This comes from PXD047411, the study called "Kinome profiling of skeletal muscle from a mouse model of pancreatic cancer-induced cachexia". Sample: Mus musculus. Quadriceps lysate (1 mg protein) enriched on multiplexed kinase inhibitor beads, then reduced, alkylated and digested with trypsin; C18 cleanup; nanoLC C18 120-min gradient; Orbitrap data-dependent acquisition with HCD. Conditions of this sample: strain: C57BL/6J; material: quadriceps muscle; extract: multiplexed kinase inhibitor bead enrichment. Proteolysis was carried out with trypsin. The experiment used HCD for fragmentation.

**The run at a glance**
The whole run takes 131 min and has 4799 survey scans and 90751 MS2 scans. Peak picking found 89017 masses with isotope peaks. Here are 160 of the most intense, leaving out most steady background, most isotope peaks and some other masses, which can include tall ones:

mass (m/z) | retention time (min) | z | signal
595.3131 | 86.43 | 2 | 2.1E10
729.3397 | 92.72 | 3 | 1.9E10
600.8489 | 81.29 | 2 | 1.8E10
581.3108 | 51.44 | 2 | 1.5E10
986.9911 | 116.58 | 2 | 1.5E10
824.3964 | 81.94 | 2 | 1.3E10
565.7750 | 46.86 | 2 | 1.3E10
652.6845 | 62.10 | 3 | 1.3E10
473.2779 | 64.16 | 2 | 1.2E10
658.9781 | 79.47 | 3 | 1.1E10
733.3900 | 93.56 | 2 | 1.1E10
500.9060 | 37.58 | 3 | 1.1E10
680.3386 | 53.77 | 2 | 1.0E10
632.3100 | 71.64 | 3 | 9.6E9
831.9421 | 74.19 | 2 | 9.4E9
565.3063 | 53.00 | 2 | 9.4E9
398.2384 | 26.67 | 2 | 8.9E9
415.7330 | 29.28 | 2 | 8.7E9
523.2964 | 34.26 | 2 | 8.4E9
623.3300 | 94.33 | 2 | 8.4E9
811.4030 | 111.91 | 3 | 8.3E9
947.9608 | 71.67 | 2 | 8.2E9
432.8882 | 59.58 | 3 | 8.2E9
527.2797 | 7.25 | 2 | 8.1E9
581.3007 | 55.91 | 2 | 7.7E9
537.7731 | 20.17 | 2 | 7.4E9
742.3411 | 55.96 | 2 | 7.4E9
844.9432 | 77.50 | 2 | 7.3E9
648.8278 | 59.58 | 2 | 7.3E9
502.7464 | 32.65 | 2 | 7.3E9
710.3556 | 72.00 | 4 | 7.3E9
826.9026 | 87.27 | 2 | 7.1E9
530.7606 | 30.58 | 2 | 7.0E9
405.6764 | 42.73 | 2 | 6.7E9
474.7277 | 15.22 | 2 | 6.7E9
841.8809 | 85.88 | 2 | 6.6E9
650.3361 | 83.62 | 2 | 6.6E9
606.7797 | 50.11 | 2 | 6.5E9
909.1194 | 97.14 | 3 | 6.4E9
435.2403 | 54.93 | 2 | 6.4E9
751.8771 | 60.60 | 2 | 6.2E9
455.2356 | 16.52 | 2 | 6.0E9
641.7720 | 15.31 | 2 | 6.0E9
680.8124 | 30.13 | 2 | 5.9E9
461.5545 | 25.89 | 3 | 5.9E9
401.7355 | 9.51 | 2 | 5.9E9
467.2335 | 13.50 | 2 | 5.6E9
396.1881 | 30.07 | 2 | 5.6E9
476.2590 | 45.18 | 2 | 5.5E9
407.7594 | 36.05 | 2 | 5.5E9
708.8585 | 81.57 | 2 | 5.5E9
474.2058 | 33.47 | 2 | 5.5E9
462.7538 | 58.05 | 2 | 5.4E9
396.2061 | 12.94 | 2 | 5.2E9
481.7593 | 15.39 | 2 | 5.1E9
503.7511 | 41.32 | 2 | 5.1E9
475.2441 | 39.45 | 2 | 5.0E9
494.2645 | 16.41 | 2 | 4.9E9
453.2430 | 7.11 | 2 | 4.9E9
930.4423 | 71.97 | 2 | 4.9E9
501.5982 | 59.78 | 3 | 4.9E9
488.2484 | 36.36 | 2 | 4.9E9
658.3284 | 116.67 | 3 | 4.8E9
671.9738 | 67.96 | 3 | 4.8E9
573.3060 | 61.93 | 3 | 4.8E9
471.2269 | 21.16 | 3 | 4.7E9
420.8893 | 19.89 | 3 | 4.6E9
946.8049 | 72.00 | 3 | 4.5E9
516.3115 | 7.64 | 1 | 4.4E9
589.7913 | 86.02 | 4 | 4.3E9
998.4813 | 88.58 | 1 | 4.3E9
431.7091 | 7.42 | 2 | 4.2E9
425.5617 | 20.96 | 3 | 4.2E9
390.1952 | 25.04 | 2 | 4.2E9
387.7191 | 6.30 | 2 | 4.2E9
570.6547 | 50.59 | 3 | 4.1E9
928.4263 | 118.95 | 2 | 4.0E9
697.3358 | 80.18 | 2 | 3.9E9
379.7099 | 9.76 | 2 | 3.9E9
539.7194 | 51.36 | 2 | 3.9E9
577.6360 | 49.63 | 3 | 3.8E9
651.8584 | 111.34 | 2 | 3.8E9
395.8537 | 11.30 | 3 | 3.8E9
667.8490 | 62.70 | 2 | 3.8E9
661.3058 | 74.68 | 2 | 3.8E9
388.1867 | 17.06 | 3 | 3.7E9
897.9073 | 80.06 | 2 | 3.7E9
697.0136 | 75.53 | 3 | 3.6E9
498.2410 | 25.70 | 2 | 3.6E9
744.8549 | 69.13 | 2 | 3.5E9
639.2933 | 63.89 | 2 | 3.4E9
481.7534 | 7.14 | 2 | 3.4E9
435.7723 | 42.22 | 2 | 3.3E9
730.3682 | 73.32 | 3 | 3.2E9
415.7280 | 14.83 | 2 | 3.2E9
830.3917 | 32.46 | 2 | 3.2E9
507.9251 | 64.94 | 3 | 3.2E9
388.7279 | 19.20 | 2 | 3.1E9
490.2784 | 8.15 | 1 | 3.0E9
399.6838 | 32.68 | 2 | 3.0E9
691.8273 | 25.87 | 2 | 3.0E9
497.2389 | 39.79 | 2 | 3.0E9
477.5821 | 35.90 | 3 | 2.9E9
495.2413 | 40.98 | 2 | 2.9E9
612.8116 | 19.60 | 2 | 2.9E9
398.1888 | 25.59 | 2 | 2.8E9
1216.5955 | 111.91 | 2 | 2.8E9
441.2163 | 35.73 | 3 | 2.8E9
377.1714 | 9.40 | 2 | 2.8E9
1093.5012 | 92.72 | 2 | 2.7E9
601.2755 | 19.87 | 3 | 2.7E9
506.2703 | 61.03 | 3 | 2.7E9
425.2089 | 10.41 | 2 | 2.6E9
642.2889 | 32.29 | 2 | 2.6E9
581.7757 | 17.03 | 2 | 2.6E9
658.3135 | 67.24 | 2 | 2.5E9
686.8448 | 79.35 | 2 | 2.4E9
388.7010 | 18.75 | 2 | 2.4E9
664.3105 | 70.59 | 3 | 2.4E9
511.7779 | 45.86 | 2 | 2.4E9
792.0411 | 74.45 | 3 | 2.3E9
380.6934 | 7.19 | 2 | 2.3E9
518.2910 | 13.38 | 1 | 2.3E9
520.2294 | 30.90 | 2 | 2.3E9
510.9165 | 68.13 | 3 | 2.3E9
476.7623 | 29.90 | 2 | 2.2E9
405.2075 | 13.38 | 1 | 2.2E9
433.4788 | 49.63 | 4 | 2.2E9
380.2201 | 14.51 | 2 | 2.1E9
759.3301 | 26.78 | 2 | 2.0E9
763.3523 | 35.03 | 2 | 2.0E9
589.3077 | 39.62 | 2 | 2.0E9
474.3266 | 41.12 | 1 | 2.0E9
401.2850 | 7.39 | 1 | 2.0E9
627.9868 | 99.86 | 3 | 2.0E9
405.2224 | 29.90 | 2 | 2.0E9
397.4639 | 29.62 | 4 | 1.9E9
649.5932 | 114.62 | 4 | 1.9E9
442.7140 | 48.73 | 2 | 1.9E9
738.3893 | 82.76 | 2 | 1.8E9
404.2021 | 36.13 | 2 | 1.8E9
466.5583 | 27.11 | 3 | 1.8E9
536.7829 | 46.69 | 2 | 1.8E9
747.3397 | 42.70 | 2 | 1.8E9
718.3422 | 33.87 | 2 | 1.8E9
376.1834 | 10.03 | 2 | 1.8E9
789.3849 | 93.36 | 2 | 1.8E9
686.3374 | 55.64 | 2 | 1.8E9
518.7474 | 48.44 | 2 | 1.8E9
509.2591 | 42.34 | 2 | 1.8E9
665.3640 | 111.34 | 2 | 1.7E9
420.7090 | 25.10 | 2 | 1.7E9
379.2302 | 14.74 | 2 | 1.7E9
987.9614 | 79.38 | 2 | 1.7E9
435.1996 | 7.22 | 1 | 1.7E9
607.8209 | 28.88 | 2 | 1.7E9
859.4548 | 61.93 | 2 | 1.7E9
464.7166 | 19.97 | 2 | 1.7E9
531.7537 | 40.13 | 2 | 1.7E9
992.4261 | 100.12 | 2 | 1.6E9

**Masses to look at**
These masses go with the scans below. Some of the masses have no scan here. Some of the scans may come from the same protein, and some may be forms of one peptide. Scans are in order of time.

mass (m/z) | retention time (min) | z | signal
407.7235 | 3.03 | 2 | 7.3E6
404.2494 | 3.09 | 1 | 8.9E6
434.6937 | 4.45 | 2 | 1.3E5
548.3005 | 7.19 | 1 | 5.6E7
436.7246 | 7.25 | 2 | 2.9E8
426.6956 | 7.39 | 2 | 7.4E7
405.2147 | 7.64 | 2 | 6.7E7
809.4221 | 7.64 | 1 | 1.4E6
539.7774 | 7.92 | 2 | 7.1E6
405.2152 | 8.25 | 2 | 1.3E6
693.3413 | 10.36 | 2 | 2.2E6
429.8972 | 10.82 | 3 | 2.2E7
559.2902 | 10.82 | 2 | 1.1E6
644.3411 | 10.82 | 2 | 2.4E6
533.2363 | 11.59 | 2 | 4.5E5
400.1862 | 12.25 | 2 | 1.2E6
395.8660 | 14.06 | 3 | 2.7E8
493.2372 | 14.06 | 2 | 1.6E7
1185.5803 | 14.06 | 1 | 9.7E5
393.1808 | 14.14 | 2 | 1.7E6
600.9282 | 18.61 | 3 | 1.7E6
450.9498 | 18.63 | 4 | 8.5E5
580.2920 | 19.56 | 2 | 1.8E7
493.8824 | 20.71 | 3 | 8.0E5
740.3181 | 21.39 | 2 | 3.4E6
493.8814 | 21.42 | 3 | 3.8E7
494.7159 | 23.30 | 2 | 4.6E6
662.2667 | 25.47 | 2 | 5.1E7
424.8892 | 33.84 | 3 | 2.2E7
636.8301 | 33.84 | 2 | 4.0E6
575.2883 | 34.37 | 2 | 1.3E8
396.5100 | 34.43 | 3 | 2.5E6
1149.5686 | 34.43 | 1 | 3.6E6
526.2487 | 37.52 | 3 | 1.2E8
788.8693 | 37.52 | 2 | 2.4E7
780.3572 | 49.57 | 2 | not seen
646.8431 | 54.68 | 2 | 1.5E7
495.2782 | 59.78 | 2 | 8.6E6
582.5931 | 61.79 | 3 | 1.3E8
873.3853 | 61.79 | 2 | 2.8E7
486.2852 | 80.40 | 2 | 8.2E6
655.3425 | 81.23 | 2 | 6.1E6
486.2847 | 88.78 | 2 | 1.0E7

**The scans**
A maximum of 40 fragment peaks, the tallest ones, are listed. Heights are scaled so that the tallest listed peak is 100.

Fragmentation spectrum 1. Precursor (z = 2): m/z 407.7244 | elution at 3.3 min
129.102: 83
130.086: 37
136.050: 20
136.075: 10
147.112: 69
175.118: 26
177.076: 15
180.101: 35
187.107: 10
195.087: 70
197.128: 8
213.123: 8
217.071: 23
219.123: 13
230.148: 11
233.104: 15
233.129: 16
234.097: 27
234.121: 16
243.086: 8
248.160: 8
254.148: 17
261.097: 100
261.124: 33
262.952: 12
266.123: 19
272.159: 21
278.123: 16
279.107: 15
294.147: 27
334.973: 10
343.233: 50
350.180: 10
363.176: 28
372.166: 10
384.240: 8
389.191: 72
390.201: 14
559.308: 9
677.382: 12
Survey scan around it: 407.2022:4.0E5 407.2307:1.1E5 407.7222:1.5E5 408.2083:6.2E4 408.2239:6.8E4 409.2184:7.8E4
Fragment assignments: {"147.112": "y1 +K", "248.160": "y2 +T", "677.382": "y6", "266.123": "b2 +HQ", "129.102": "y1-H2O", "130.086": "y1-NH3", "230.148": "y2-H2O"}
Top candidate: HQVTTTK, probability 0.99

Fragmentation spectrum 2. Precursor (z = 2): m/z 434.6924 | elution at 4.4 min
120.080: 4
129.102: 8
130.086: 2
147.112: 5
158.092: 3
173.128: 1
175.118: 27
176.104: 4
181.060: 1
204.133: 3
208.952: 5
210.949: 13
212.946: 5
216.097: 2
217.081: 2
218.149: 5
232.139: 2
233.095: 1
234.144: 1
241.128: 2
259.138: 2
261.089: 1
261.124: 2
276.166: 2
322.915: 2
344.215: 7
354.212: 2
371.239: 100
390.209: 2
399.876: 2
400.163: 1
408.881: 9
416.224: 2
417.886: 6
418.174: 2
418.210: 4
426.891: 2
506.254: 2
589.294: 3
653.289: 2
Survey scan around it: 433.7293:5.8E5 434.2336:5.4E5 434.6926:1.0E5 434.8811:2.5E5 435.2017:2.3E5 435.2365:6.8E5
Fragment assignments: {"175.118": "y1 +R", "276.166": "y2 +T", "506.254": "y4 +TE", "653.289": "y5 +M[Oxidation]", "216.097": "b2 +SQ", "158.092": "y1-NH3", "259.138": "y2-NH3", "589.294": "y5-CH4SO"}
Top candidate: SQM[Oxidation]TETR, probability 0.95

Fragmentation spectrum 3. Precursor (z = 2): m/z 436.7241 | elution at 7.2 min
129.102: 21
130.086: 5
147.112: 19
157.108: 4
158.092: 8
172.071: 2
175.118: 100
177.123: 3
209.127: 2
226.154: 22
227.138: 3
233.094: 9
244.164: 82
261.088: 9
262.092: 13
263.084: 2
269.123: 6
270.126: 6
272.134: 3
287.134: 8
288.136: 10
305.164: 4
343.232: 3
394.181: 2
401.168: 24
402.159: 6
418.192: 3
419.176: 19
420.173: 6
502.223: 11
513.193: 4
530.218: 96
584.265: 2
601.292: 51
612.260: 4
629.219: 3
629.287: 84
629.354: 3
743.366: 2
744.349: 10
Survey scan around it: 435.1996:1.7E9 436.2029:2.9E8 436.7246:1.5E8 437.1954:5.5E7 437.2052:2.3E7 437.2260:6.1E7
Fragment assignments: {"147.112": "y1 +K", "244.164": "y2 +P", "343.232": "y3 +V", "272.134": "b2 +RD", "530.218": "b4 +EE", "629.287": "b5 +V", "129.102": "y1-H2O", "130.086": "y1-NH3", "226.154": "y2-H2O", "227.138": "y2-NH3", "513.193": "b4-NH3", "612.260": "b5-NH3", "502.223": "a4", "601.292": "a5"}
Top candidate: RDEEVPK, probability 0.95

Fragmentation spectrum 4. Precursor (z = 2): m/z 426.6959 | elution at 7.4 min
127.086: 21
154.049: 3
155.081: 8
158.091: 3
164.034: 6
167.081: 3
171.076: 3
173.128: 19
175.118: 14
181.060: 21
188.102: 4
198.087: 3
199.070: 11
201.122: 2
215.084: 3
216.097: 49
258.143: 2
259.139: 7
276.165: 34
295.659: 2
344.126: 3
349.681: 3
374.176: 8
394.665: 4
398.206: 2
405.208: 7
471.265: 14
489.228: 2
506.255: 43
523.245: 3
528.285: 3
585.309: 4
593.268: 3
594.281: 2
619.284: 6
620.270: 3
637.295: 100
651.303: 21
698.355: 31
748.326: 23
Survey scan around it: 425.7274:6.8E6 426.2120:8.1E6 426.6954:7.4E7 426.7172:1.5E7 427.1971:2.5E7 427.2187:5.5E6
Relative to scan 2, the neutral mass is about 15.99 Da lighter. Shared peaks include that scan's b2, y1, y2 and y4. Moved by the same mass: that scan's y5 to 637.295.
Fragment assignments: {"175.118": "y1 +R", "276.165": "y2 +T", "405.208": "y3 +E", "506.255": "y4 +T", "637.295": "y5 +M", "216.097": "b2 +SQ", "158.091": "y1-NH3", "259.139": "y2-NH3", "489.228": "y4-NH3", "619.284": "y5-H2O", "620.270": "y5-NH3", "748.326": "y6-NH3", "374.176": "y6-H2O^2", "198.087": "b2-H2O", "199.070": "b2-NH3", "188.102": "a2"}
Top candidate: SQMTETR, probability 0.99

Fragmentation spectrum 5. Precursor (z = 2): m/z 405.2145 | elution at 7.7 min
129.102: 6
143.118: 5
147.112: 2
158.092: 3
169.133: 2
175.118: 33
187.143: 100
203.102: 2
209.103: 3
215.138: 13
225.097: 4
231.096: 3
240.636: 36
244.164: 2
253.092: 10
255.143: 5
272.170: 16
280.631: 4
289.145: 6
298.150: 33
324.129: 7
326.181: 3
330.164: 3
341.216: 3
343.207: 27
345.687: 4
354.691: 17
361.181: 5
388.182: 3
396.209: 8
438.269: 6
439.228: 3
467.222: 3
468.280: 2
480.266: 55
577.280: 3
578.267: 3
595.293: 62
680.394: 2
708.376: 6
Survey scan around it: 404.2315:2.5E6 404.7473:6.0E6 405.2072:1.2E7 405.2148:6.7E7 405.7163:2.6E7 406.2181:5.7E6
Fragment assignments: {"175.118": "y1 +R", "272.170": "y2 +P", "343.207": "y3 +A", "480.266": "y4 +H", "240.636": "y4^2", "595.293": "y5 +D", "298.150": "y5^2", "708.376": "y6 +L", "354.691": "y6^2", "215.138": "b2 +TL", "330.164": "b3 +D", "467.222": "b4 +H", "158.092": "y1-NH3", "255.143": "y2-NH3", "326.181": "y3-NH3", "577.280": "y5-H2O", "578.267": "y5-NH3", "289.145": "y5-H2O^2", "345.687": "y6-H2O^2", "187.143": "a2", "439.228": "a4", "396.209": "precursor-H2O^2", "209.103": "internal HA", "225.097": "internal DH-CO", "253.092": "internal DH", "324.129": "internal DHA"}
Top candidate: TLDHAPR, probability 0.99

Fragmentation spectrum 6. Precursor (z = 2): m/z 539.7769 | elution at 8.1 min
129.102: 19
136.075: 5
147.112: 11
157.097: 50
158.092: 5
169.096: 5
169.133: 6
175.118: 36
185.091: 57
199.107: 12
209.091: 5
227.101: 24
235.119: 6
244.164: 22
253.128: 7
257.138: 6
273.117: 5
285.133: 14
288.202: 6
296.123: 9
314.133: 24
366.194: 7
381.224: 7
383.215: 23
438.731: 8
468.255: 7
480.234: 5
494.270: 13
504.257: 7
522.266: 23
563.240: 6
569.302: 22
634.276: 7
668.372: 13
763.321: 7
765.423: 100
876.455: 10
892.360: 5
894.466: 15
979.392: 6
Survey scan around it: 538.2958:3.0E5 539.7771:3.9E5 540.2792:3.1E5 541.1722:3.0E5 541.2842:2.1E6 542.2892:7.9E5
Fragment assignments: {"147.112": "y1 +K", "244.164": "y2 +P", "381.224": "y3 +H", "468.255": "y4 +S", "569.302": "y5 +T", "668.372": "y6 +V", "765.423": "y7 +P", "383.215": "y7^2", "894.466": "y8 +E", "185.091": "b2 +SP", "314.133": "b3 +E", "129.102": "y1-H2O", "876.455": "y8-H2O", "438.731": "y8-H2O^2", "296.123": "b3-H2O", "157.097": "a2", "199.107": "internal PE-CO", "209.091": "internal PE-H2O", "227.101": "internal PE", "235.119": "internal HP", "522.266": "internal PVTSH"}
Top candidate: SPEPVTSHPK, probability 0.99

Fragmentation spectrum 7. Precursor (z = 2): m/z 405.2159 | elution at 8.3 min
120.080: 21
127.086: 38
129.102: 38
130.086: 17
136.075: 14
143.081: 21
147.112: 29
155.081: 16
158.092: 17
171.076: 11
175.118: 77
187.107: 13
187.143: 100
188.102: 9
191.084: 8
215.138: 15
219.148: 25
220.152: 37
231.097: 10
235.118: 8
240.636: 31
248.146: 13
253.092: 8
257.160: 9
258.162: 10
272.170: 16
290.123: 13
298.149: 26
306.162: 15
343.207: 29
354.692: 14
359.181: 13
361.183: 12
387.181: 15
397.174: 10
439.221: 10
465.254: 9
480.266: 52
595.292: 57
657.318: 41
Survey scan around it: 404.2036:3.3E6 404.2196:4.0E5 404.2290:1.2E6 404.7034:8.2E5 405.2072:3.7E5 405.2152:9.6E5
Same precursor as scan 5. Recurring here: scan 5's y1, y2, y3, y4, y4^2, y5, y5^2 and y6^2.
Fragment assignments: {"175.118": "y1 +R", "272.170": "y2 +P", "343.207": "y3 +A", "480.266": "y4 +H", "240.636": "y4^2", "595.292": "y5 +D", "298.149": "y5^2", "354.692": "y6^2 +L", "215.138": "b2 +TL", "158.092": "y1-NH3", "187.143": "a2", "253.092": "internal DH"}
Top candidate: TLDHAPR, probability 0.99

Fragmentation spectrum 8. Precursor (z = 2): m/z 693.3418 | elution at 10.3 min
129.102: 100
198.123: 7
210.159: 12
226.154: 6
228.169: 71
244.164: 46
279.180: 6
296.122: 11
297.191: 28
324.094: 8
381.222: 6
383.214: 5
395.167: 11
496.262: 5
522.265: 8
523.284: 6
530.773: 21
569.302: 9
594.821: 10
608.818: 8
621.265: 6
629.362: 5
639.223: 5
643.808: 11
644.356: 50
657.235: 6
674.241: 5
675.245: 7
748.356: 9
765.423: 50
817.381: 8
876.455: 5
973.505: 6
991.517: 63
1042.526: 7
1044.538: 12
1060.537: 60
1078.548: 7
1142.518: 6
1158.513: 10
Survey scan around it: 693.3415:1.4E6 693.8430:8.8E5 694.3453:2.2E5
Against scan 6, the neutral mass is about 307.13 Da heavier. Shared peaks include scan 6's y2, y3, y5, y7 and y7^2. Shifted by that mass: that scan's b3 to 621.265 (b5 here).
Fragment assignments: {"244.164": "y2 +PK", "381.222": "y3 +H", "569.302": "y5 +TS", "765.423": "y7 +PV", "383.214": "y7^2", "991.517": "y9 +PE", "496.262": "y9^2", "1158.513": "y10 +S[Phospho]", "643.808": "y11^2 +K", "228.169": "b2 +VK", "395.167": "b3 +S[Phospho]", "621.265": "b5 +PE", "817.381": "b7 +PV", "1142.518": "b10 +TSH", "129.102": "y1-H2O", "226.154": "y2-H2O", "876.455": "y8-H2O", "973.505": "y9-H2O", "1060.537": "y10-H3PO4", "530.773": "y10-H3PO4^2", "594.821": "y11-H3PO4^2", "210.159": "b2-H2O", "297.191": "b3-H3PO4", "523.284": "b5-H3PO4", "1044.538": "b10-H3PO4", "644.356": "precursor-H3PO4^2", "522.265": "internal PVTSH"}
Top candidate: VKS[Phospho]PEPVTSHPK, probability 0.99

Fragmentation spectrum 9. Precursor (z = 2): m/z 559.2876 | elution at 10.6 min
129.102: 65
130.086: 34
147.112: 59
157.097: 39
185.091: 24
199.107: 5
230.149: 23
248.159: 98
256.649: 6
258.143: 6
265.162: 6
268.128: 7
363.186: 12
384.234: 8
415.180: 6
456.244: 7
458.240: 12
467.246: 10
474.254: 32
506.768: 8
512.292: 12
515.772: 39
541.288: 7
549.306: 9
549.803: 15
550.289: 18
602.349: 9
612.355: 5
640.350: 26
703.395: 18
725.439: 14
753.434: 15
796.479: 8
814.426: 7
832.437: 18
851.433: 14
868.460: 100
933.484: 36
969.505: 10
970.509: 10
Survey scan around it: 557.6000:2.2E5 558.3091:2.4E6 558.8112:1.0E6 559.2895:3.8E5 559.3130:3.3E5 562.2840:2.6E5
Fragment assignments: {"147.112": "y1 +K", "474.254": "y4 +PTE", "602.349": "y5 +K", "703.395": "y6 +T", "832.437": "y7 +E", "933.484": "y8 +T", "467.246": "y8^2", "515.772": "y9^2 +P", "185.091": "b2 +SP", "415.180": "b4 +TE", "129.102": "y1-H2O", "130.086": "y1-NH3", "456.244": "y4-H2O", "814.426": "y7-H2O", "458.240": "y8-H2O^2", "506.768": "y9-H2O^2", "268.128": "b3-H2O", "157.097": "a2", "258.143": "a3", "199.107": "internal PT", "230.149": "internal TK"}
Top candidate: SPTETKPTEK, probability 0.99

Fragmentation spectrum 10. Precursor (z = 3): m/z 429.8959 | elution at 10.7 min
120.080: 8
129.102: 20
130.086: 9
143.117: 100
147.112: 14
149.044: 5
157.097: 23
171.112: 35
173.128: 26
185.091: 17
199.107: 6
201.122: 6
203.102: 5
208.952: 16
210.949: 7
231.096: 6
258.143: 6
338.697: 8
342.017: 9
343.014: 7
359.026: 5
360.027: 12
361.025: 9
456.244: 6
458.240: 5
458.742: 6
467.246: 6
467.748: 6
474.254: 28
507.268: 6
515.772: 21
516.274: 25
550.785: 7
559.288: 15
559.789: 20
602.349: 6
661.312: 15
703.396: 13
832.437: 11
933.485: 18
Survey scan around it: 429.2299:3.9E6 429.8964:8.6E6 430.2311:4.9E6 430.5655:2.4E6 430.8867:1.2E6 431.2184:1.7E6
Against scan 9, this peptide measures about 170.11 Da heavier. The two peak together, so the shorter may have broken off the longer in the ion source. Recurring here: scan 9's y1, y4, y5, y6, y7, y8, y8^2 and y9^2.
Fragment assignments: {"147.112": "y1 +K", "474.254": "y4 +PTE", "602.349": "y5 +K", "703.396": "y6 +T", "832.437": "y7 +E", "933.485": "y8 +T", "467.246": "y8^2", "515.772": "y9^2 +P", "559.288": "y10^2 +S", "171.112": "b2 +AV", "258.143": "b3 +S", "456.244": "b5 +PT", "129.102": "y1-H2O", "130.086": "y1-NH3", "458.240": "y8-H2O^2", "143.117": "a2", "157.097": "internal SP-CO", "185.091": "internal SP", "199.107": "internal PT", "203.102": "internal TE-CO", "231.096": "internal TE", "458.742": "y8-H2O^2 13C", "467.748": "y8^2 13C", "516.274": "y9^2 13C", "559.789": "y10^2 13C"}
Top candidate: AVSPTETKPTEK, probability 0.99

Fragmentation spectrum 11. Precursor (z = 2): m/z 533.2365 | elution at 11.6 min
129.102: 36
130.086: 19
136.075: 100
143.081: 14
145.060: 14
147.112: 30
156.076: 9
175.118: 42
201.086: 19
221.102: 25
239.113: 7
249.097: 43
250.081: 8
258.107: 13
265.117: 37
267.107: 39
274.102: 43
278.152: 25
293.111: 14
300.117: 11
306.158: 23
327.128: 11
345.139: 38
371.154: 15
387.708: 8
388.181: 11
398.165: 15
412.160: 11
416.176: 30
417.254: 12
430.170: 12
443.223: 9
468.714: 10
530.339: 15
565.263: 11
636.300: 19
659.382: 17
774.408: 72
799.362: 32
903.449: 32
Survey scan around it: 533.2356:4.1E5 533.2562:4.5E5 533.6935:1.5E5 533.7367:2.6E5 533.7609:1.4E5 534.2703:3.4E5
Fragment assignments: {"147.112": "y1 +K", "278.152": "y2 +M", "565.263": "y5 +SAE", "636.300": "y6 +A", "799.362": "y7 +Y", "468.714": "y8^2 +H", "267.107": "b2 +EH", "430.170": "b3 +Y", "129.102": "y1-H2O", "130.086": "y1-NH3", "249.097": "b2-H2O", "412.160": "b3-H2O", "239.113": "a2", "136.075": "Imm-Y"}
Top candidate: EHYASAEMK, probability 0.99

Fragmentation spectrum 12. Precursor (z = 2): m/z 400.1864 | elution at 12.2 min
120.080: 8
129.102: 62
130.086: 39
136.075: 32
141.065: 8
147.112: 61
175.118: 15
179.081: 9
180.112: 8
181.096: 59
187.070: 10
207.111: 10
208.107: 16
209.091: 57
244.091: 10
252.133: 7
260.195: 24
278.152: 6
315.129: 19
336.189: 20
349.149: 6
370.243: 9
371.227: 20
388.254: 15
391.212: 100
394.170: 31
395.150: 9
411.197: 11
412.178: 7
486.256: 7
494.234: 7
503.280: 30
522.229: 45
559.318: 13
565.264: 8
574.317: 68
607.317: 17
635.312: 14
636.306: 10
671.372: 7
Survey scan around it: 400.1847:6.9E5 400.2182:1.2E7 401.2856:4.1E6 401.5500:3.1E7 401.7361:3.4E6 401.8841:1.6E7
Against scan 11, this peptide measures about 266.10 Da lighter. The peaks in common include that scan's y1, y2, y5 and y6.
Fragment assignments: {"147.112": "y1 +K", "278.152": "y2 +M", "565.264": "y5 +SAE", "636.306": "y6 +A", "522.229": "b5", "129.102": "y1-H2O", "130.086": "y1-NH3", "207.111": "a2", "136.075": "Imm-Y"}
Top candidate: YASAEMK, probability 0.95

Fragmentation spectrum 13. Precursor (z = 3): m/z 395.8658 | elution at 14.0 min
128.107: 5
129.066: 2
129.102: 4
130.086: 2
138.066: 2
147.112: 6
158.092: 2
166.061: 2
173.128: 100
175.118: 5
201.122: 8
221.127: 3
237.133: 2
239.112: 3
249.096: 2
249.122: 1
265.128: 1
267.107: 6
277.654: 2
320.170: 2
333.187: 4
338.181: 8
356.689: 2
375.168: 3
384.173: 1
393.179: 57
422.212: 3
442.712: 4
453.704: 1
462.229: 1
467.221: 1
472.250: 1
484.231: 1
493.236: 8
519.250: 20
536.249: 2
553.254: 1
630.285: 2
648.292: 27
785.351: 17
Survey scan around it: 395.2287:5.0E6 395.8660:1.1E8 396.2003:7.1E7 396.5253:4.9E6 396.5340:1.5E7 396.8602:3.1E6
Fragment assignments: {"175.118": "y1 +R", "333.187": "y3 +SA", "462.229": "y4 +E", "519.250": "y5 +G", "648.292": "y6 +E", "785.351": "y7 +H", "393.179": "y7^2", "442.712": "y8^2 +V", "493.236": "y9^2 +T", "201.122": "b2 +SI", "158.092": "y1-NH3", "630.285": "y6-H2O", "384.173": "y7-H2O^2", "484.231": "y9-H2O^2", "173.128": "a2", "237.133": "internal VH", "239.112": "internal HE-CO", "249.096": "internal HE-H2O", "267.107": "internal HE", "320.170": "internal TVH-H2O", "338.181": "internal TVH", "467.221": "internal TVHE"}
Top candidate: SITVHEGESAR, probability 0.99

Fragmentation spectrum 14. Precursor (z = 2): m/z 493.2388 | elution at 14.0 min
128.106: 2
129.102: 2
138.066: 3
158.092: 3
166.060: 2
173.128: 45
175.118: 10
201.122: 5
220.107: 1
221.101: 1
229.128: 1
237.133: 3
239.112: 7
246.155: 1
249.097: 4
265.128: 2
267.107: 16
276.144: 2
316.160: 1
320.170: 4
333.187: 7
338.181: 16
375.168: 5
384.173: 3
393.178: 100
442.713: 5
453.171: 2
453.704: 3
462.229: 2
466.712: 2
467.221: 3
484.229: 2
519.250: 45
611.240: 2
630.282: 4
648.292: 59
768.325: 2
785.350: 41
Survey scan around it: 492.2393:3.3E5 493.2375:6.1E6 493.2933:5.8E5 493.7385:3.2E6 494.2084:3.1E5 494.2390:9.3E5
Compared with scan 13, this peptide measures about 200.11 Da lighter. The two peak together, so the shorter may have broken off the longer in the ion source. The peaks in common include that scan's y1, y3, y4, y5, y6, y7, y7^2 and y8^2.
Fragment assignments: {"175.118": "y1 +R", "246.155": "y2 +A", "333.187": "y3 +S", "462.229": "y4 +E", "519.250": "y5 +G", "648.292": "y6 +E", "785.350": "y7 +H", "393.178": "y7^2", "442.713": "y8^2 +V", "201.122": "b2 +TV", "338.181": "b3 +H", "467.221": "b4 +E", "158.092": "y1-NH3", "229.128": "y2-NH3", "316.160": "y3-NH3", "630.282": "y6-H2O", "768.325": "y7-NH3", "384.173": "y7-H2O^2", "320.170": "b3-H2O", "173.128": "a2", "484.229": "precursor-H2O^2", "237.133": "internal VH", "239.112": "internal HE-CO", "249.097": "internal HE-H2O", "267.107": "internal HE", "453.171": "internal HEGE"}
Top candidate: TVHEGESAR, probability 0.99

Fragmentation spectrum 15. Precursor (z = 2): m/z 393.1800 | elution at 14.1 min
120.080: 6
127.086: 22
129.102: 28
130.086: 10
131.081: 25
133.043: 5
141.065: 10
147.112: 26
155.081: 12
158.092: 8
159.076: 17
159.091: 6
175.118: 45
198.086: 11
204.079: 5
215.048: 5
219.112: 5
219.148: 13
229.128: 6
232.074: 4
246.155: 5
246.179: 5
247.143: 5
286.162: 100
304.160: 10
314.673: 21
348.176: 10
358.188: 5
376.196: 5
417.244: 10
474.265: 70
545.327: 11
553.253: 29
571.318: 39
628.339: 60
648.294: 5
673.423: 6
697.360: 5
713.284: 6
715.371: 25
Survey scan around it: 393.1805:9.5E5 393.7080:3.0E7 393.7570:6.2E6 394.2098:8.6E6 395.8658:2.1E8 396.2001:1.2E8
Relative to scan 14, this peptide measures about 200.12 Da lighter. Recurring here: that scan's y1, y2 and y6.
Fragment assignments: {"175.118": "y1 +R", "246.155": "y2 +A", "648.294": "y6", "158.092": "y1-NH3", "229.128": "y2-NH3"}
Top candidate: HEGESAR, probability 0.60

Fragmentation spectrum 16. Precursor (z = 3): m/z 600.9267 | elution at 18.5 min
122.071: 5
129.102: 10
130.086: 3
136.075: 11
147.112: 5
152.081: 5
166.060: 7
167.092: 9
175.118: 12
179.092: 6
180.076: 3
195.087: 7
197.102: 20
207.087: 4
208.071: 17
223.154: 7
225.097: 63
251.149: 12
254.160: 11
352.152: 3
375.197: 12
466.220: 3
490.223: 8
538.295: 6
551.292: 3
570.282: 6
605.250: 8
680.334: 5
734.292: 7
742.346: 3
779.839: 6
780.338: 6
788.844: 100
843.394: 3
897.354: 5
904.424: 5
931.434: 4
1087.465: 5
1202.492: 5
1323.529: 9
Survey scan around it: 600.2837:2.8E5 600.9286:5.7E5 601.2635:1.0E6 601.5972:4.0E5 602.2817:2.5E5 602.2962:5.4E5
Fragment assignments: {"175.118": "y1 +R", "375.197": "y3 +AE", "490.223": "y4 +D", "605.250": "y5 +D", "734.292": "y6 +E", "897.354": "y7 +Y", "1323.529": "y11", "788.844": "y13^2 +PR", "225.097": "b2 +SH", "904.424": "b8", "779.839": "y13-H2O^2", "780.338": "y13-NH3^2", "207.087": "b2-H2O", "197.102": "a2", "254.160": "internal PR", "551.292": "internal PRPAE", "680.334": "internal PRPAEE", "136.075": "Imm-Y"}
Top candidate: SHPRPAEEYEDDAER, probability 0.99

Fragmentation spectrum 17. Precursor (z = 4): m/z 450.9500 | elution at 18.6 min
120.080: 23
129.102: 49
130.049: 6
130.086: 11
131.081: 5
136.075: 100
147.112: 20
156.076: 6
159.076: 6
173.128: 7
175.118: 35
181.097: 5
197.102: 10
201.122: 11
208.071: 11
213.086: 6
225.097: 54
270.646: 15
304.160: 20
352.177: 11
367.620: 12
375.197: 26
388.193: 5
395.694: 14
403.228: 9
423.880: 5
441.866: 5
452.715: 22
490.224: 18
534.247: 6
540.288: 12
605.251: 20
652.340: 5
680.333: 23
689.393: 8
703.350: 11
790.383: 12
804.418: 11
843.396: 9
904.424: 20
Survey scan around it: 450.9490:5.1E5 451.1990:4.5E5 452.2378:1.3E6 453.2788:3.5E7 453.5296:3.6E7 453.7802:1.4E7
Same neutral mass as scan 16, in a different charge state and at about the same time. Recurring here: that scan's b2, b8, y1, y3, y4 and y5.
Fragment assignments: {"175.118": "y1 +R", "304.160": "y2 +E", "375.197": "y3 +A", "490.224": "y4 +D", "605.251": "y5 +D", "225.097": "b2 +SH", "388.193": "b7^2", "904.424": "b8 +E", "452.715": "b8^2", "534.247": "b9^2 +Y", "197.102": "a2", "680.333": "internal PRPAEE", "136.075": "Imm-Y"}
Top candidate: SHPRPAEEYEDDAER, probability 0.99

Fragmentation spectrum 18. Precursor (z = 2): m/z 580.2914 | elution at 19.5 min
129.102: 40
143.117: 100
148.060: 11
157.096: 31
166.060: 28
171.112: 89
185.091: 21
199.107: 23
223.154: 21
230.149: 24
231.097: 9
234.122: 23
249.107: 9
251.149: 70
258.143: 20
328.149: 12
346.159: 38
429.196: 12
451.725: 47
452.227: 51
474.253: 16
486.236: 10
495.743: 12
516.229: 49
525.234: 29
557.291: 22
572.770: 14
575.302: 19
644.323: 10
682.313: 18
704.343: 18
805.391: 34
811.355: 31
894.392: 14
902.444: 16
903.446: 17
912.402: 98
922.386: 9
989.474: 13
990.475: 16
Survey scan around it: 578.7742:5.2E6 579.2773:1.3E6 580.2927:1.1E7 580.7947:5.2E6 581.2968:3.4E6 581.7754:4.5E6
Against scan 10, this peptide measures about 128.10 Da lighter. The peaks in common include scan 10's b2 and b3. Shifted by that mass: that scan's y4 to 346.159 (y3 here), y5 to 474.253 (y4 here), y6 to 575.302 (y5 here), y7 to 704.343 (y6 here), y8 to 805.391 (y7 here).
Fragment assignments: {"148.060": "y1 +E", "249.107": "y2 +T", "346.159": "y3 +P", "474.253": "y4 +K", "575.302": "y5 +T", "704.343": "y6 +E", "805.391": "y7 +T", "902.444": "y8 +P", "451.725": "y8^2", "989.474": "y9 +S", "171.112": "b2 +AV", "258.143": "b3 +S", "231.097": "y2-H2O", "328.149": "y3-H2O", "557.291": "y5-H2O", "486.236": "y9-H2O^2", "143.117": "a2", "230.149": "a3", "157.096": "internal SP-CO", "185.091": "internal SP", "199.107": "internal PT", "429.196": "internal PTET", "452.227": "y8^2 13C", "903.446": "y8 13C", "990.475": "y9 13C"}
Top candidate: AVSPTETKPTE, probability 0.99

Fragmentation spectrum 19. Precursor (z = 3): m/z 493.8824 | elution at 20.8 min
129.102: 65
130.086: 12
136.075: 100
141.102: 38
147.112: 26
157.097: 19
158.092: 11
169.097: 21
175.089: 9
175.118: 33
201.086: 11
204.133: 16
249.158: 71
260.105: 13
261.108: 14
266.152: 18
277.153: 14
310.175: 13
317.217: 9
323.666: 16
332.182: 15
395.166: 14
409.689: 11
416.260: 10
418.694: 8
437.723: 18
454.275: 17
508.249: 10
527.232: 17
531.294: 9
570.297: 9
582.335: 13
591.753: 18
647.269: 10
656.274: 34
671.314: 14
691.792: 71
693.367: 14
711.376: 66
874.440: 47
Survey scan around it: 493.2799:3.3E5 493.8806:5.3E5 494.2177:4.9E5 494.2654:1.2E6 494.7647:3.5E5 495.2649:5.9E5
Fragment assignments: {"175.118": "y1 +R", "531.294": "y4 +AER", "266.152": "y4^2", "323.666": "y5^2 +D", "527.232": "y8^2 +YED", "591.753": "y9^2 +E", "656.274": "y10^2 +E", "691.792": "y11^2 +A", "169.097": "b2 +PA", "158.092": "y1-NH3", "647.269": "y10-H2O^2", "141.102": "a2", "201.086": "internal AE", "136.075": "Imm-Y"}
Top candidate: PAEEYEDDAERR, probability 0.99

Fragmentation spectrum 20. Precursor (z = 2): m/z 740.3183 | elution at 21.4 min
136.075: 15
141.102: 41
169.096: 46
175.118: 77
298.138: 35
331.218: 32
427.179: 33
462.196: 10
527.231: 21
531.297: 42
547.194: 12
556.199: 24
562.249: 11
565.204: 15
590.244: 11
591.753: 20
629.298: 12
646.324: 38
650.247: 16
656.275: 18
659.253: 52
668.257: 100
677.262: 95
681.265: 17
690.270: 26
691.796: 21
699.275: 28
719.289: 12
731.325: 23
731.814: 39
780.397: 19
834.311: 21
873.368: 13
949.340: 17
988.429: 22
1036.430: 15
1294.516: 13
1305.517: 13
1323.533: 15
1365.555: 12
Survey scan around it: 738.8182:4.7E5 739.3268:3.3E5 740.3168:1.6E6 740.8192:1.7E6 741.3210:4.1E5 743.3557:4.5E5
The same neutral mass as scan 19, at another charge. Shared peaks include that scan's b2, y1, y4, y8^2, y9^2, y10^2 and y11^2.
Fragment assignments: {"175.118": "y1 +R", "331.218": "y2 +R", "531.297": "y4 +AE", "646.324": "y5 +D", "527.231": "y8^2 +YED", "591.753": "y9^2 +E", "656.275": "y10^2 +E", "691.796": "y11^2 +A", "169.096": "b2 +PA", "298.138": "b3 +E", "427.179": "b4 +E", "590.244": "b5 +Y", "719.289": "b6 +E", "834.311": "b7 +D", "949.340": "b8 +D", "1305.517": "b11 +AER", "629.298": "y5-NH3", "873.368": "y7-NH3", "1036.430": "y8-NH3", "1294.516": "y10-NH3", "1365.555": "y11-NH3", "141.102": "a2", "562.249": "a5", "136.075": "Imm-Y"}
Top candidate: PAEEYEDDAERR, probability 0.99

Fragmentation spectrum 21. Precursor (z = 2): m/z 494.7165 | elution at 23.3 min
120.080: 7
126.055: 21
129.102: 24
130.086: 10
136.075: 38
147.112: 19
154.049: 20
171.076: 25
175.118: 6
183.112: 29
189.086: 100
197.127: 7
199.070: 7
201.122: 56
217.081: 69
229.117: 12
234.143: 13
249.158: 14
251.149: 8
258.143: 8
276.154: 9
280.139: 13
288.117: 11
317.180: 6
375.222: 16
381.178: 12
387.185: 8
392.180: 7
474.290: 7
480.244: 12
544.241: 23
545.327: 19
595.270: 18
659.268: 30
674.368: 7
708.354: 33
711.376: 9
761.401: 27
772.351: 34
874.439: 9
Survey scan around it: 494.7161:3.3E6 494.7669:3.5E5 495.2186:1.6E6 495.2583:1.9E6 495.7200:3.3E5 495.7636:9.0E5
Fragment assignments: {"147.112": "y1 +K", "234.143": "y2 +S", "381.178": "y3 +M[Oxidation]", "544.241": "y4 +Y", "659.268": "y5 +D", "772.351": "y6 +L", "217.081": "b2 +SE", "129.102": "y1-H2O", "130.086": "y1-NH3", "317.180": "y3-CH4SO", "480.244": "y4-CH4SO", "595.270": "y5-CH4SO", "708.354": "y6-CH4SO", "199.070": "b2-H2O", "189.086": "a2", "201.122": "internal LD-CO", "229.117": "internal LD", "392.180": "internal LDY", "136.075": "Imm-Y"}
Top candidate: SELDYM[Oxidation]SK, probability 0.99

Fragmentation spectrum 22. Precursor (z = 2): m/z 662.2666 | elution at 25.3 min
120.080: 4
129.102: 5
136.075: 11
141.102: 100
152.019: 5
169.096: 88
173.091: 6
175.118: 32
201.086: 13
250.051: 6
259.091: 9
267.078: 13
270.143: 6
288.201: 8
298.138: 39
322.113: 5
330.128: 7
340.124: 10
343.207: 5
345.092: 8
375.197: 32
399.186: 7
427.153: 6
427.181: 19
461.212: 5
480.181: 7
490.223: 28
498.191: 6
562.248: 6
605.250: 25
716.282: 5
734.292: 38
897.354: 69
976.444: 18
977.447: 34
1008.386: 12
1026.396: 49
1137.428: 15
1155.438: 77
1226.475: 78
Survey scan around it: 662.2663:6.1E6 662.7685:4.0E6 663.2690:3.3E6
Against scan 20, this peptide measures about 156.10 Da lighter. Shared peaks include that scan's b2, b3, b4 and y1. Shifted by that mass: that scan's y4 to 375.197 (y3 here), y5 to 490.223 (y4 here).
Fragment assignments: {"175.118": "y1 +R", "375.197": "y3 +AE", "490.223": "y4 +D", "605.250": "y5 +D", "734.292": "y6 +E", "897.354": "y7 +Y", "1026.396": "y8 +E", "1155.438": "y9 +E", "1226.475": "y10 +A", "169.096": "b2 +PA", "298.138": "b3 +E", "427.181": "b4 +E", "716.282": "y6-H2O", "1008.386": "y8-H2O", "1137.428": "y9-H2O", "141.102": "a2", "270.143": "a3", "399.186": "a4", "173.091": "internal AE-CO", "201.086": "internal AE", "259.091": "internal EE", "330.128": "internal AEE", "136.075": "Imm-Y"}
Top candidate: PAEEYEDDAER, probability 0.99

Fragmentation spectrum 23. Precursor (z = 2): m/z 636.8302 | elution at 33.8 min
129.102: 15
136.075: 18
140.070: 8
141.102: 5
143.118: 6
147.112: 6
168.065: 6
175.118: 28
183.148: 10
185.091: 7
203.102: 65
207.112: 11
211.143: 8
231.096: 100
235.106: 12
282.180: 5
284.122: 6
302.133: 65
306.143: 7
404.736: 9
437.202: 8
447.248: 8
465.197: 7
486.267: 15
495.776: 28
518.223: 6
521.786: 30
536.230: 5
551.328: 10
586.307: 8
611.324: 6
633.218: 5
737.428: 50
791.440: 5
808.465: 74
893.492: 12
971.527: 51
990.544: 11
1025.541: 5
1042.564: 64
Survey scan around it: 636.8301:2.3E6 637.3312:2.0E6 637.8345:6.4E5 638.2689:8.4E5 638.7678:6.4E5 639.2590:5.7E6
Fragment assignments: {"175.118": "y1 +R", "551.328": "y4 +SFK[Methyl]", "737.428": "y6 +VS", "808.465": "y7 +A", "404.736": "y7^2", "971.527": "y8 +Y", "486.267": "y8^2", "1042.564": "y9 +A", "521.786": "y9^2", "586.307": "y10^2 +E", "231.096": "b2 +TE", "302.133": "b3 +A", "465.197": "b4 +Y", "536.230": "b5 +A", "791.440": "y7-NH3", "1025.541": "y9-NH3", "284.122": "b3-H2O", "518.223": "b5-H2O", "203.102": "a2", "437.202": "a4", "207.112": "internal AY-CO", "235.106": "internal AY", "306.143": "internal AYA", "136.075": "Imm-Y"}
Top candidate: TEAYAVSSFK[Methyl]R, probability 0.85

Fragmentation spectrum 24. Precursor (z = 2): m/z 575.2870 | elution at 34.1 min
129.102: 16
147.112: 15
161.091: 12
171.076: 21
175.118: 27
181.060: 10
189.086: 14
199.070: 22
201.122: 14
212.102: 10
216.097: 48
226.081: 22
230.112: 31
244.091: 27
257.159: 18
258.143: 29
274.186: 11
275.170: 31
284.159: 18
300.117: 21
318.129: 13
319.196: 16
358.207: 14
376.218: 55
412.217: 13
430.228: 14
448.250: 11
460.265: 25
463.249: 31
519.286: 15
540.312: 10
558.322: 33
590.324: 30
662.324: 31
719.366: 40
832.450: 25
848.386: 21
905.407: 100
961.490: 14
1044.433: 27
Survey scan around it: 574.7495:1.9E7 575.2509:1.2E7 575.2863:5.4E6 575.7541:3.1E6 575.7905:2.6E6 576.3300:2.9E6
Fragment assignments: {"175.118": "y1 +R", "274.186": "y2 +V", "448.250": "y4 +SS", "519.286": "y5 +A", "590.324": "y6 +A", "719.366": "y7 +E", "832.450": "y8 +L", "961.490": "y9 +E", "189.086": "b2 +TS", "318.129": "b3 +E", "257.159": "y2-NH3", "171.076": "b2-H2O", "300.117": "b3-H2O", "161.091": "a2", "212.102": "internal AAS-H2O", "230.112": "internal AAS"}
Top candidate: TSELEAASSVR, probability 0.99

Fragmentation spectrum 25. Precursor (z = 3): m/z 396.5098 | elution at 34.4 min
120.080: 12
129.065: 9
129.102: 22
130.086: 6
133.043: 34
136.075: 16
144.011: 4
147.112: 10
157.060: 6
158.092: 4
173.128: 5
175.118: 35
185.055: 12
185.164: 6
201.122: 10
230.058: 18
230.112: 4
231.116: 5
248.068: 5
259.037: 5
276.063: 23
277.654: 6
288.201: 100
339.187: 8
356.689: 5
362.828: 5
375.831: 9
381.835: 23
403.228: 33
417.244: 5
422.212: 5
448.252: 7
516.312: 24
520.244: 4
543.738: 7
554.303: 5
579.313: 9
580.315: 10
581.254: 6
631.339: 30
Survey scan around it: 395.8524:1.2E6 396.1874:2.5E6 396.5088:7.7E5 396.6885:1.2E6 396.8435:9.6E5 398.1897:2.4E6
Fragment assignments: {"175.118": "y1 +R", "448.252": "y4 +SSV", "543.738": "y10^2", "362.828": "y10^3", "158.092": "y1-NH3"}
Top candidate: TSELEAASSVR + a calcium ion in place of two protons (+37.947 Da) (site open), probability 0.40

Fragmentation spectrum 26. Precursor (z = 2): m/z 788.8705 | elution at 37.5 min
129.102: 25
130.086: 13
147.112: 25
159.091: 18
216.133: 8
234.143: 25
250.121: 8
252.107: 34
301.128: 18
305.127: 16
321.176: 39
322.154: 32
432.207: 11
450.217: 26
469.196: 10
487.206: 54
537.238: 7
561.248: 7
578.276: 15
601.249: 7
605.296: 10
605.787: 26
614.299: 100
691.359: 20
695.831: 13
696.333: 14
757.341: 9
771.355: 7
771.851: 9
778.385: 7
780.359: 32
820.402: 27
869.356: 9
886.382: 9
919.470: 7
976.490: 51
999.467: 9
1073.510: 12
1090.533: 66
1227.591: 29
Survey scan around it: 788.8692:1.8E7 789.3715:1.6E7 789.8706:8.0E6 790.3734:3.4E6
Fragment assignments: {"147.112": "y1 +K", "234.143": "y2 +S", "321.176": "y3 +S", "450.217": "y4 +E", "578.276": "y5 +Q", "691.359": "y6 +L", "820.402": "y7 +E", "919.470": "y8 +V", "976.490": "y9 +G", "1090.533": "y10 +N", "1227.591": "y11 +H", "614.299": "y11^2", "695.831": "y12^2 +Y", "487.206": "b3 +WYH", "601.249": "b4 +N", "757.341": "b6 +GV", "886.382": "b7 +E", "999.467": "b8 +L", "129.102": "y1-H2O", "130.086": "y1-NH3", "216.133": "y2-H2O", "432.207": "y4-H2O", "561.248": "y5-NH3", "1073.510": "y10-NH3", "605.296": "y11-H2O^2", "605.787": "y11-NH3^2", "469.196": "b3-H2O", "869.356": "b7-NH3", "322.154": "a2", "780.359": "precursor-NH3^2", "252.107": "internal HN", "301.128": "internal YH", "159.091": "Imm-W", "696.333": "y12^2 13C"}
Top candidate: WYHNGVELQESSK, probability 0.99

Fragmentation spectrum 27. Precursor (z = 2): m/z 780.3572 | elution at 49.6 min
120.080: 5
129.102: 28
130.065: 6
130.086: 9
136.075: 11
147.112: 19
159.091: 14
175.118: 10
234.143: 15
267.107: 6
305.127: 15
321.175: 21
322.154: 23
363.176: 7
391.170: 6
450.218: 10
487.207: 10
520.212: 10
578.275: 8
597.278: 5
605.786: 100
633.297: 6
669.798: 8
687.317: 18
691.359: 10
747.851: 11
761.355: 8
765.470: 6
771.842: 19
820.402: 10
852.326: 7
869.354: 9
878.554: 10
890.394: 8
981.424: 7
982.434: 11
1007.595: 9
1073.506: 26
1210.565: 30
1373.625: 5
Against scan 26, this peptide measures about 17.03 Da lighter. The peaks in common include scan 26's b3, y1, y2, y3, y4, y5, y6 and y7. Moved by the same mass, divided by the ion's charge: that scan's b7 to 869.354, b8 to 982.434, y10 to 1073.506, y11 to 1210.565, y11^2 to 605.786.
Fragment assignments: {"147.112": "y1 +K", "234.143": "y2 +S", "321.175": "y3 +S", "450.218": "y4 +E", "578.275": "y5 +Q", "691.359": "y6 +L", "820.402": "y7 +E", "1073.506": "y10 +N[Ammonia-loss]GV", "1210.565": "y11 +H", "605.786": "y11^2", "1373.625": "y12 +Y", "687.317": "y12^2", "487.207": "b3 +WYH", "869.354": "b7", "982.434": "b8 +L", "129.102": "y1-H2O", "130.086": "y1-NH3", "597.278": "y11-NH3^2", "852.326": "b7-NH3", "322.154": "a2", "771.842": "precursor-NH3^2", "391.170": "internal HN[Ammonia-loss]GV", "136.075": "Imm-Y", "159.091": "Imm-W"}
Top candidate: WYHN[Ammonia-loss]GVELQESSK, probability 0.70

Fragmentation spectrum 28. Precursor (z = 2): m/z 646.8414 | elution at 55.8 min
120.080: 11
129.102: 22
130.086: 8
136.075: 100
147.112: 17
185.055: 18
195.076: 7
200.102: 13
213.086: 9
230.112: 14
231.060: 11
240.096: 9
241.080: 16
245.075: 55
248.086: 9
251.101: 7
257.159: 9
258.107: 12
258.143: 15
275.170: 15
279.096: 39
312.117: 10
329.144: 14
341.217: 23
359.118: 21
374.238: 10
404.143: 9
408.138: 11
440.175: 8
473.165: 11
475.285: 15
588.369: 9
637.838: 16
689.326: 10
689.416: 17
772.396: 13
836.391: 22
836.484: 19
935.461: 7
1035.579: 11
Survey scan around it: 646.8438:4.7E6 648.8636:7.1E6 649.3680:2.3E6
Fragment assignments: {"147.112": "y1 +K", "275.170": "y2 +Q", "374.238": "y3 +V", "475.285": "y4 +T", "588.369": "y5 +L", "689.416": "y6 +T", "836.484": "y7 +F", "1035.579": "y9 +AQ", "258.107": "b2 +QE", "329.144": "b3 +A", "129.102": "y1-H2O", "130.086": "y1-NH3", "257.159": "y2-H2O", "258.143": "y2-NH3", "240.096": "b2-H2O", "241.080": "b2-NH3", "312.117": "b3-NH3", "440.175": "b4-NH3", "230.112": "a2", "637.838": "precursor-H2O^2", "120.080": "Imm-F"}
Top candidate: QEAQFTLTVQK, probability 0.99
Looks chimeric with: DDQVFSM[Oxidation]NPPK/2 at m/z 647.29, with b2 231.060, y3 341.217, b3 359.118, y6 689.326, y7 836.391, y8 935.461

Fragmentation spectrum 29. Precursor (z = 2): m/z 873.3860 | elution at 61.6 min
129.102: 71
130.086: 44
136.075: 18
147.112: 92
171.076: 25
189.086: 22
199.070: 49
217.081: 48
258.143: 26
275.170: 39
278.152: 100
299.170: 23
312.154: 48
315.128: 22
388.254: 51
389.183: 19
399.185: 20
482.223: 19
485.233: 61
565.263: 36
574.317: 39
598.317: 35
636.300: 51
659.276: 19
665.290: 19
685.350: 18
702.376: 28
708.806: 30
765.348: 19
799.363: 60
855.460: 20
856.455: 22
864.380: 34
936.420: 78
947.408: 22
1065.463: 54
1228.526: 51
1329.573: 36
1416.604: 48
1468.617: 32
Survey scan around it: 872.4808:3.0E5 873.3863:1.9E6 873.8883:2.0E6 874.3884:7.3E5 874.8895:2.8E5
Compared with scan 11, this peptide measures about 680.30 Da heavier. Recurring here: scan 11's y1, y2, y5, y6 and y7. Shifted by that mass: that scan's b2 to 947.408 (b8 here).
Fragment assignments: {"147.112": "y1 +K", "278.152": "y2 +M", "565.263": "y5 +SAE", "636.300": "y6 +A", "799.363": "y7 +Y", "936.420": "y8 +H", "1065.463": "y9 +E", "1228.526": "y10 +Y", "1329.573": "y11 +T", "665.290": "y11^2", "1416.604": "y12 +S", "708.806": "y12^2", "765.348": "y13^2 +L", "217.081": "b2 +ES", "947.408": "b8", "1468.617": "b13", "129.102": "y1-H2O", "130.086": "y1-NH3", "389.183": "y3-H2O", "199.070": "b2-H2O", "312.154": "b3-H2O", "399.185": "b4-H2O", "189.086": "a2", "864.380": "precursor-H2O^2", "136.075": "Imm-Y"}
Top candidate: ESLSTYEHYASAEMK, probability 0.99

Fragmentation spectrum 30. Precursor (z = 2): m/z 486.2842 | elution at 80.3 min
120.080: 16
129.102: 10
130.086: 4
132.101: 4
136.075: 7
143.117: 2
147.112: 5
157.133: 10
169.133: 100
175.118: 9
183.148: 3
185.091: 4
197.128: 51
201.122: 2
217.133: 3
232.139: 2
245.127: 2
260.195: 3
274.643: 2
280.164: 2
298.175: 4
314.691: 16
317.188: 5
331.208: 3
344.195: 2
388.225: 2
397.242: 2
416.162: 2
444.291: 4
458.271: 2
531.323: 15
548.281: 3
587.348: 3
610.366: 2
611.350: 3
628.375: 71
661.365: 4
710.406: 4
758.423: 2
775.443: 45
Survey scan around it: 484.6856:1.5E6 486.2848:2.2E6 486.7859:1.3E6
Fragment assignments: {"175.118": "y1 +R", "775.443": "y6", "388.225": "y6^2", "197.128": "b2 +VP", "298.175": "b3 +T", "397.242": "b4 +V", "758.423": "y6-NH3", "280.164": "b3-H2O", "169.133": "a2", "201.122": "internal TV"}
Top candidate: VPTVTWLR, probability 0.85

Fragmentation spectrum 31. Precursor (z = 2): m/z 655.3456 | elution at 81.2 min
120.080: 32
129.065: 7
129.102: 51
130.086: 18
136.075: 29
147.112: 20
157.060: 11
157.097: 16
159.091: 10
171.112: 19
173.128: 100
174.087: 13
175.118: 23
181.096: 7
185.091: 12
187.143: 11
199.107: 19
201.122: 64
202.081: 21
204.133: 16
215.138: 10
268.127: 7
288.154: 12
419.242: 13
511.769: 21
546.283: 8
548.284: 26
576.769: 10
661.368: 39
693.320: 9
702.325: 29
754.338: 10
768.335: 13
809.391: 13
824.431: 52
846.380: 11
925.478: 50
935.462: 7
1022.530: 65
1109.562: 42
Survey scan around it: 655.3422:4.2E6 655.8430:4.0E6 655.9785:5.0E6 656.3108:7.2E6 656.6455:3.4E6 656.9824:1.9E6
Fragment assignments: {"175.118": "y1 +R", "419.242": "y3 +LM", "548.284": "y4 +E", "661.368": "y5 +I", "824.431": "y6 +Y", "925.478": "y7 +T", "1022.530": "y8 +P", "511.769": "y8^2", "1109.562": "y9 +S", "201.122": "b2 +SL", "288.154": "b3 +S", "546.283": "y9-H2O^2", "173.128": "a2", "157.097": "internal SP-CO", "171.112": "internal PT-CO", "181.096": "internal PT-H2O", "185.091": "internal SP", "199.107": "internal PT", "136.075": "Imm-Y"}
Top candidate: SLSPTYIELMR, probability 0.99

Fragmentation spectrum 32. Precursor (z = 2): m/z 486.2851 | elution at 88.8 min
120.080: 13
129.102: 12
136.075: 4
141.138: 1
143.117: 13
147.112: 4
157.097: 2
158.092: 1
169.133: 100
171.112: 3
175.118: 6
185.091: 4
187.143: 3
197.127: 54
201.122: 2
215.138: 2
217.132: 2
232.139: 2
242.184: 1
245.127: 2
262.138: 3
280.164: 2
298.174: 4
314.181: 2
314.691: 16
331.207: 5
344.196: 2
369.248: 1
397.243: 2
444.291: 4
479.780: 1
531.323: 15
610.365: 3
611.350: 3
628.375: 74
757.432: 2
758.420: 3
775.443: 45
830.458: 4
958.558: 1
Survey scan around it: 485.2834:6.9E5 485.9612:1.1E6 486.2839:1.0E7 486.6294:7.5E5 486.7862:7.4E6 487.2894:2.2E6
The same precursor as scan 30, but 8 min later. Recurring here: scan 30's b2, b3, b4, y1 and y6.
Fragment assignments: {"175.118": "y1 +R", "775.443": "y6", "197.127": "b2 +VP", "298.174": "b3 +T", "397.243": "b4 +V", "158.092": "y1-NH3", "757.432": "y6-H2O", "758.420": "y6-NH3", "280.164": "b3-H2O", "169.133": "a2", "369.248": "a4", "201.122": "internal TV"}
Top candidate: VPTVTWLR, probability 0.90

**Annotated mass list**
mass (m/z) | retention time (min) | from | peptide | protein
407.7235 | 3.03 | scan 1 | HQVTTTK | Ttn
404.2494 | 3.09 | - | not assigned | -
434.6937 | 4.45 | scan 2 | SQM[Oxidation]TETR | Ttn
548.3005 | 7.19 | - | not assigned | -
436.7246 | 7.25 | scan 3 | RDEEVPK | Ttn
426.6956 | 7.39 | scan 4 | SQMTETR | Ttn
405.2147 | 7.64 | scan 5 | TLDHAPR | Ttn
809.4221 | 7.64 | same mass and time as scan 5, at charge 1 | TLDHAPR | Ttn
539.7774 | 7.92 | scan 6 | SPEPVTSHPK | Ttn
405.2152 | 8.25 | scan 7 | TLDHAPR | Ttn
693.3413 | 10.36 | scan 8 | VKS[Phospho]PEPVTSHPK | Ttn
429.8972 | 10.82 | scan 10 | AVSPTETKPTEK | Ttn
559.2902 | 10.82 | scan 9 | SPTETKPTEK | Ttn
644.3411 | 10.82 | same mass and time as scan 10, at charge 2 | AVSPTETKPTEK | Ttn
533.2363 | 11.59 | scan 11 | EHYASAEMK | Ttn
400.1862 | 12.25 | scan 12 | YASAEMK | Ttn
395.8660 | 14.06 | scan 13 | SITVHEGESAR | Ttn
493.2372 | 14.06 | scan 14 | TVHEGESAR | Ttn
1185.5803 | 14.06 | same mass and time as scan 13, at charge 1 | SITVHEGESAR | Ttn
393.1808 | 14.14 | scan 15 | HEGESAR (uncertain) | Ttn, if the peptide is right
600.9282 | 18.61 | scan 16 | SHPRPAEEYEDDAER | Ttn
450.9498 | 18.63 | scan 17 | SHPRPAEEYEDDAER | Ttn
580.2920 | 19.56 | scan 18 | AVSPTETKPTE | Ttn
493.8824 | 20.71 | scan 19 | PAEEYEDDAERR | Ttn
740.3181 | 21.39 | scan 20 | PAEEYEDDAERR | Ttn
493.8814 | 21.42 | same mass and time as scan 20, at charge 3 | PAEEYEDDAERR | Ttn
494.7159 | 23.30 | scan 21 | SELDYM[Oxidation]SK | Ttn
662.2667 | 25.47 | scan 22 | PAEEYEDDAER | Ttn
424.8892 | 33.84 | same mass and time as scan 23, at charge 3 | TEAYAVSSFK[Methyl]R | Ttn
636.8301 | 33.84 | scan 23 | TEAYAVSSFK[Methyl]R | Ttn
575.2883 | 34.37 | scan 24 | TSELEAASSVR | Ttn
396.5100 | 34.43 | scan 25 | TSELEAASSVR and a calcium ion in place of two protons (+37.947 Da), position not fixed by the fragments (only a guess) | Ttn, if the peptide is right
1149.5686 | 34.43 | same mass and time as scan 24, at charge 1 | TSELEAASSVR | Ttn
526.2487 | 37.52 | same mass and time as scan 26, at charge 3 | WYHNGVELQESSK | Ttn
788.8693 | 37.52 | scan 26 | WYHNGVELQESSK | Ttn
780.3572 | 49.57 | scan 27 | WYHN[Ammonia-loss]GVELQESSK (uncertain) | Ttn, if the peptide is right
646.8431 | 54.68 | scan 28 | QEAQFTLTVQK | Ttn
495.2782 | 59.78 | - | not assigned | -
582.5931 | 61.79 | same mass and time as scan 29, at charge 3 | ESLSTYEHYASAEMK | Ttn
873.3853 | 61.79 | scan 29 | ESLSTYEHYASAEMK | Ttn
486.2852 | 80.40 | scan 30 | VPTVTWLR | Ttn
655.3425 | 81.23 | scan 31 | SLSPTYIELMR | Ttn
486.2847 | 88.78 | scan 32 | VPTVTWLR | Ttn

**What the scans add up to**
- Scans 1, 2, 3, 4, 5, 6, 7, 8, 9, 10, 11, 12, 13, 14, 16, 17, 18, 19, 20, 21, 22, 23, 24, 26, 28, 29, 30, 31 and 32: 24 peptides of Titin (Ttn, A2ASS6). These scans cover residues 34009-34016, 34063-34073, 34081-34096, 34158-34164, 34196-34208, 34265-34271, 34280-34301, 34305-34326, 34358-34368, 34378-34385, 34396-34402, 34431-34441 and 34474-34497 of its 35213 residues. Scans 15, 25 and 27 may belong here too.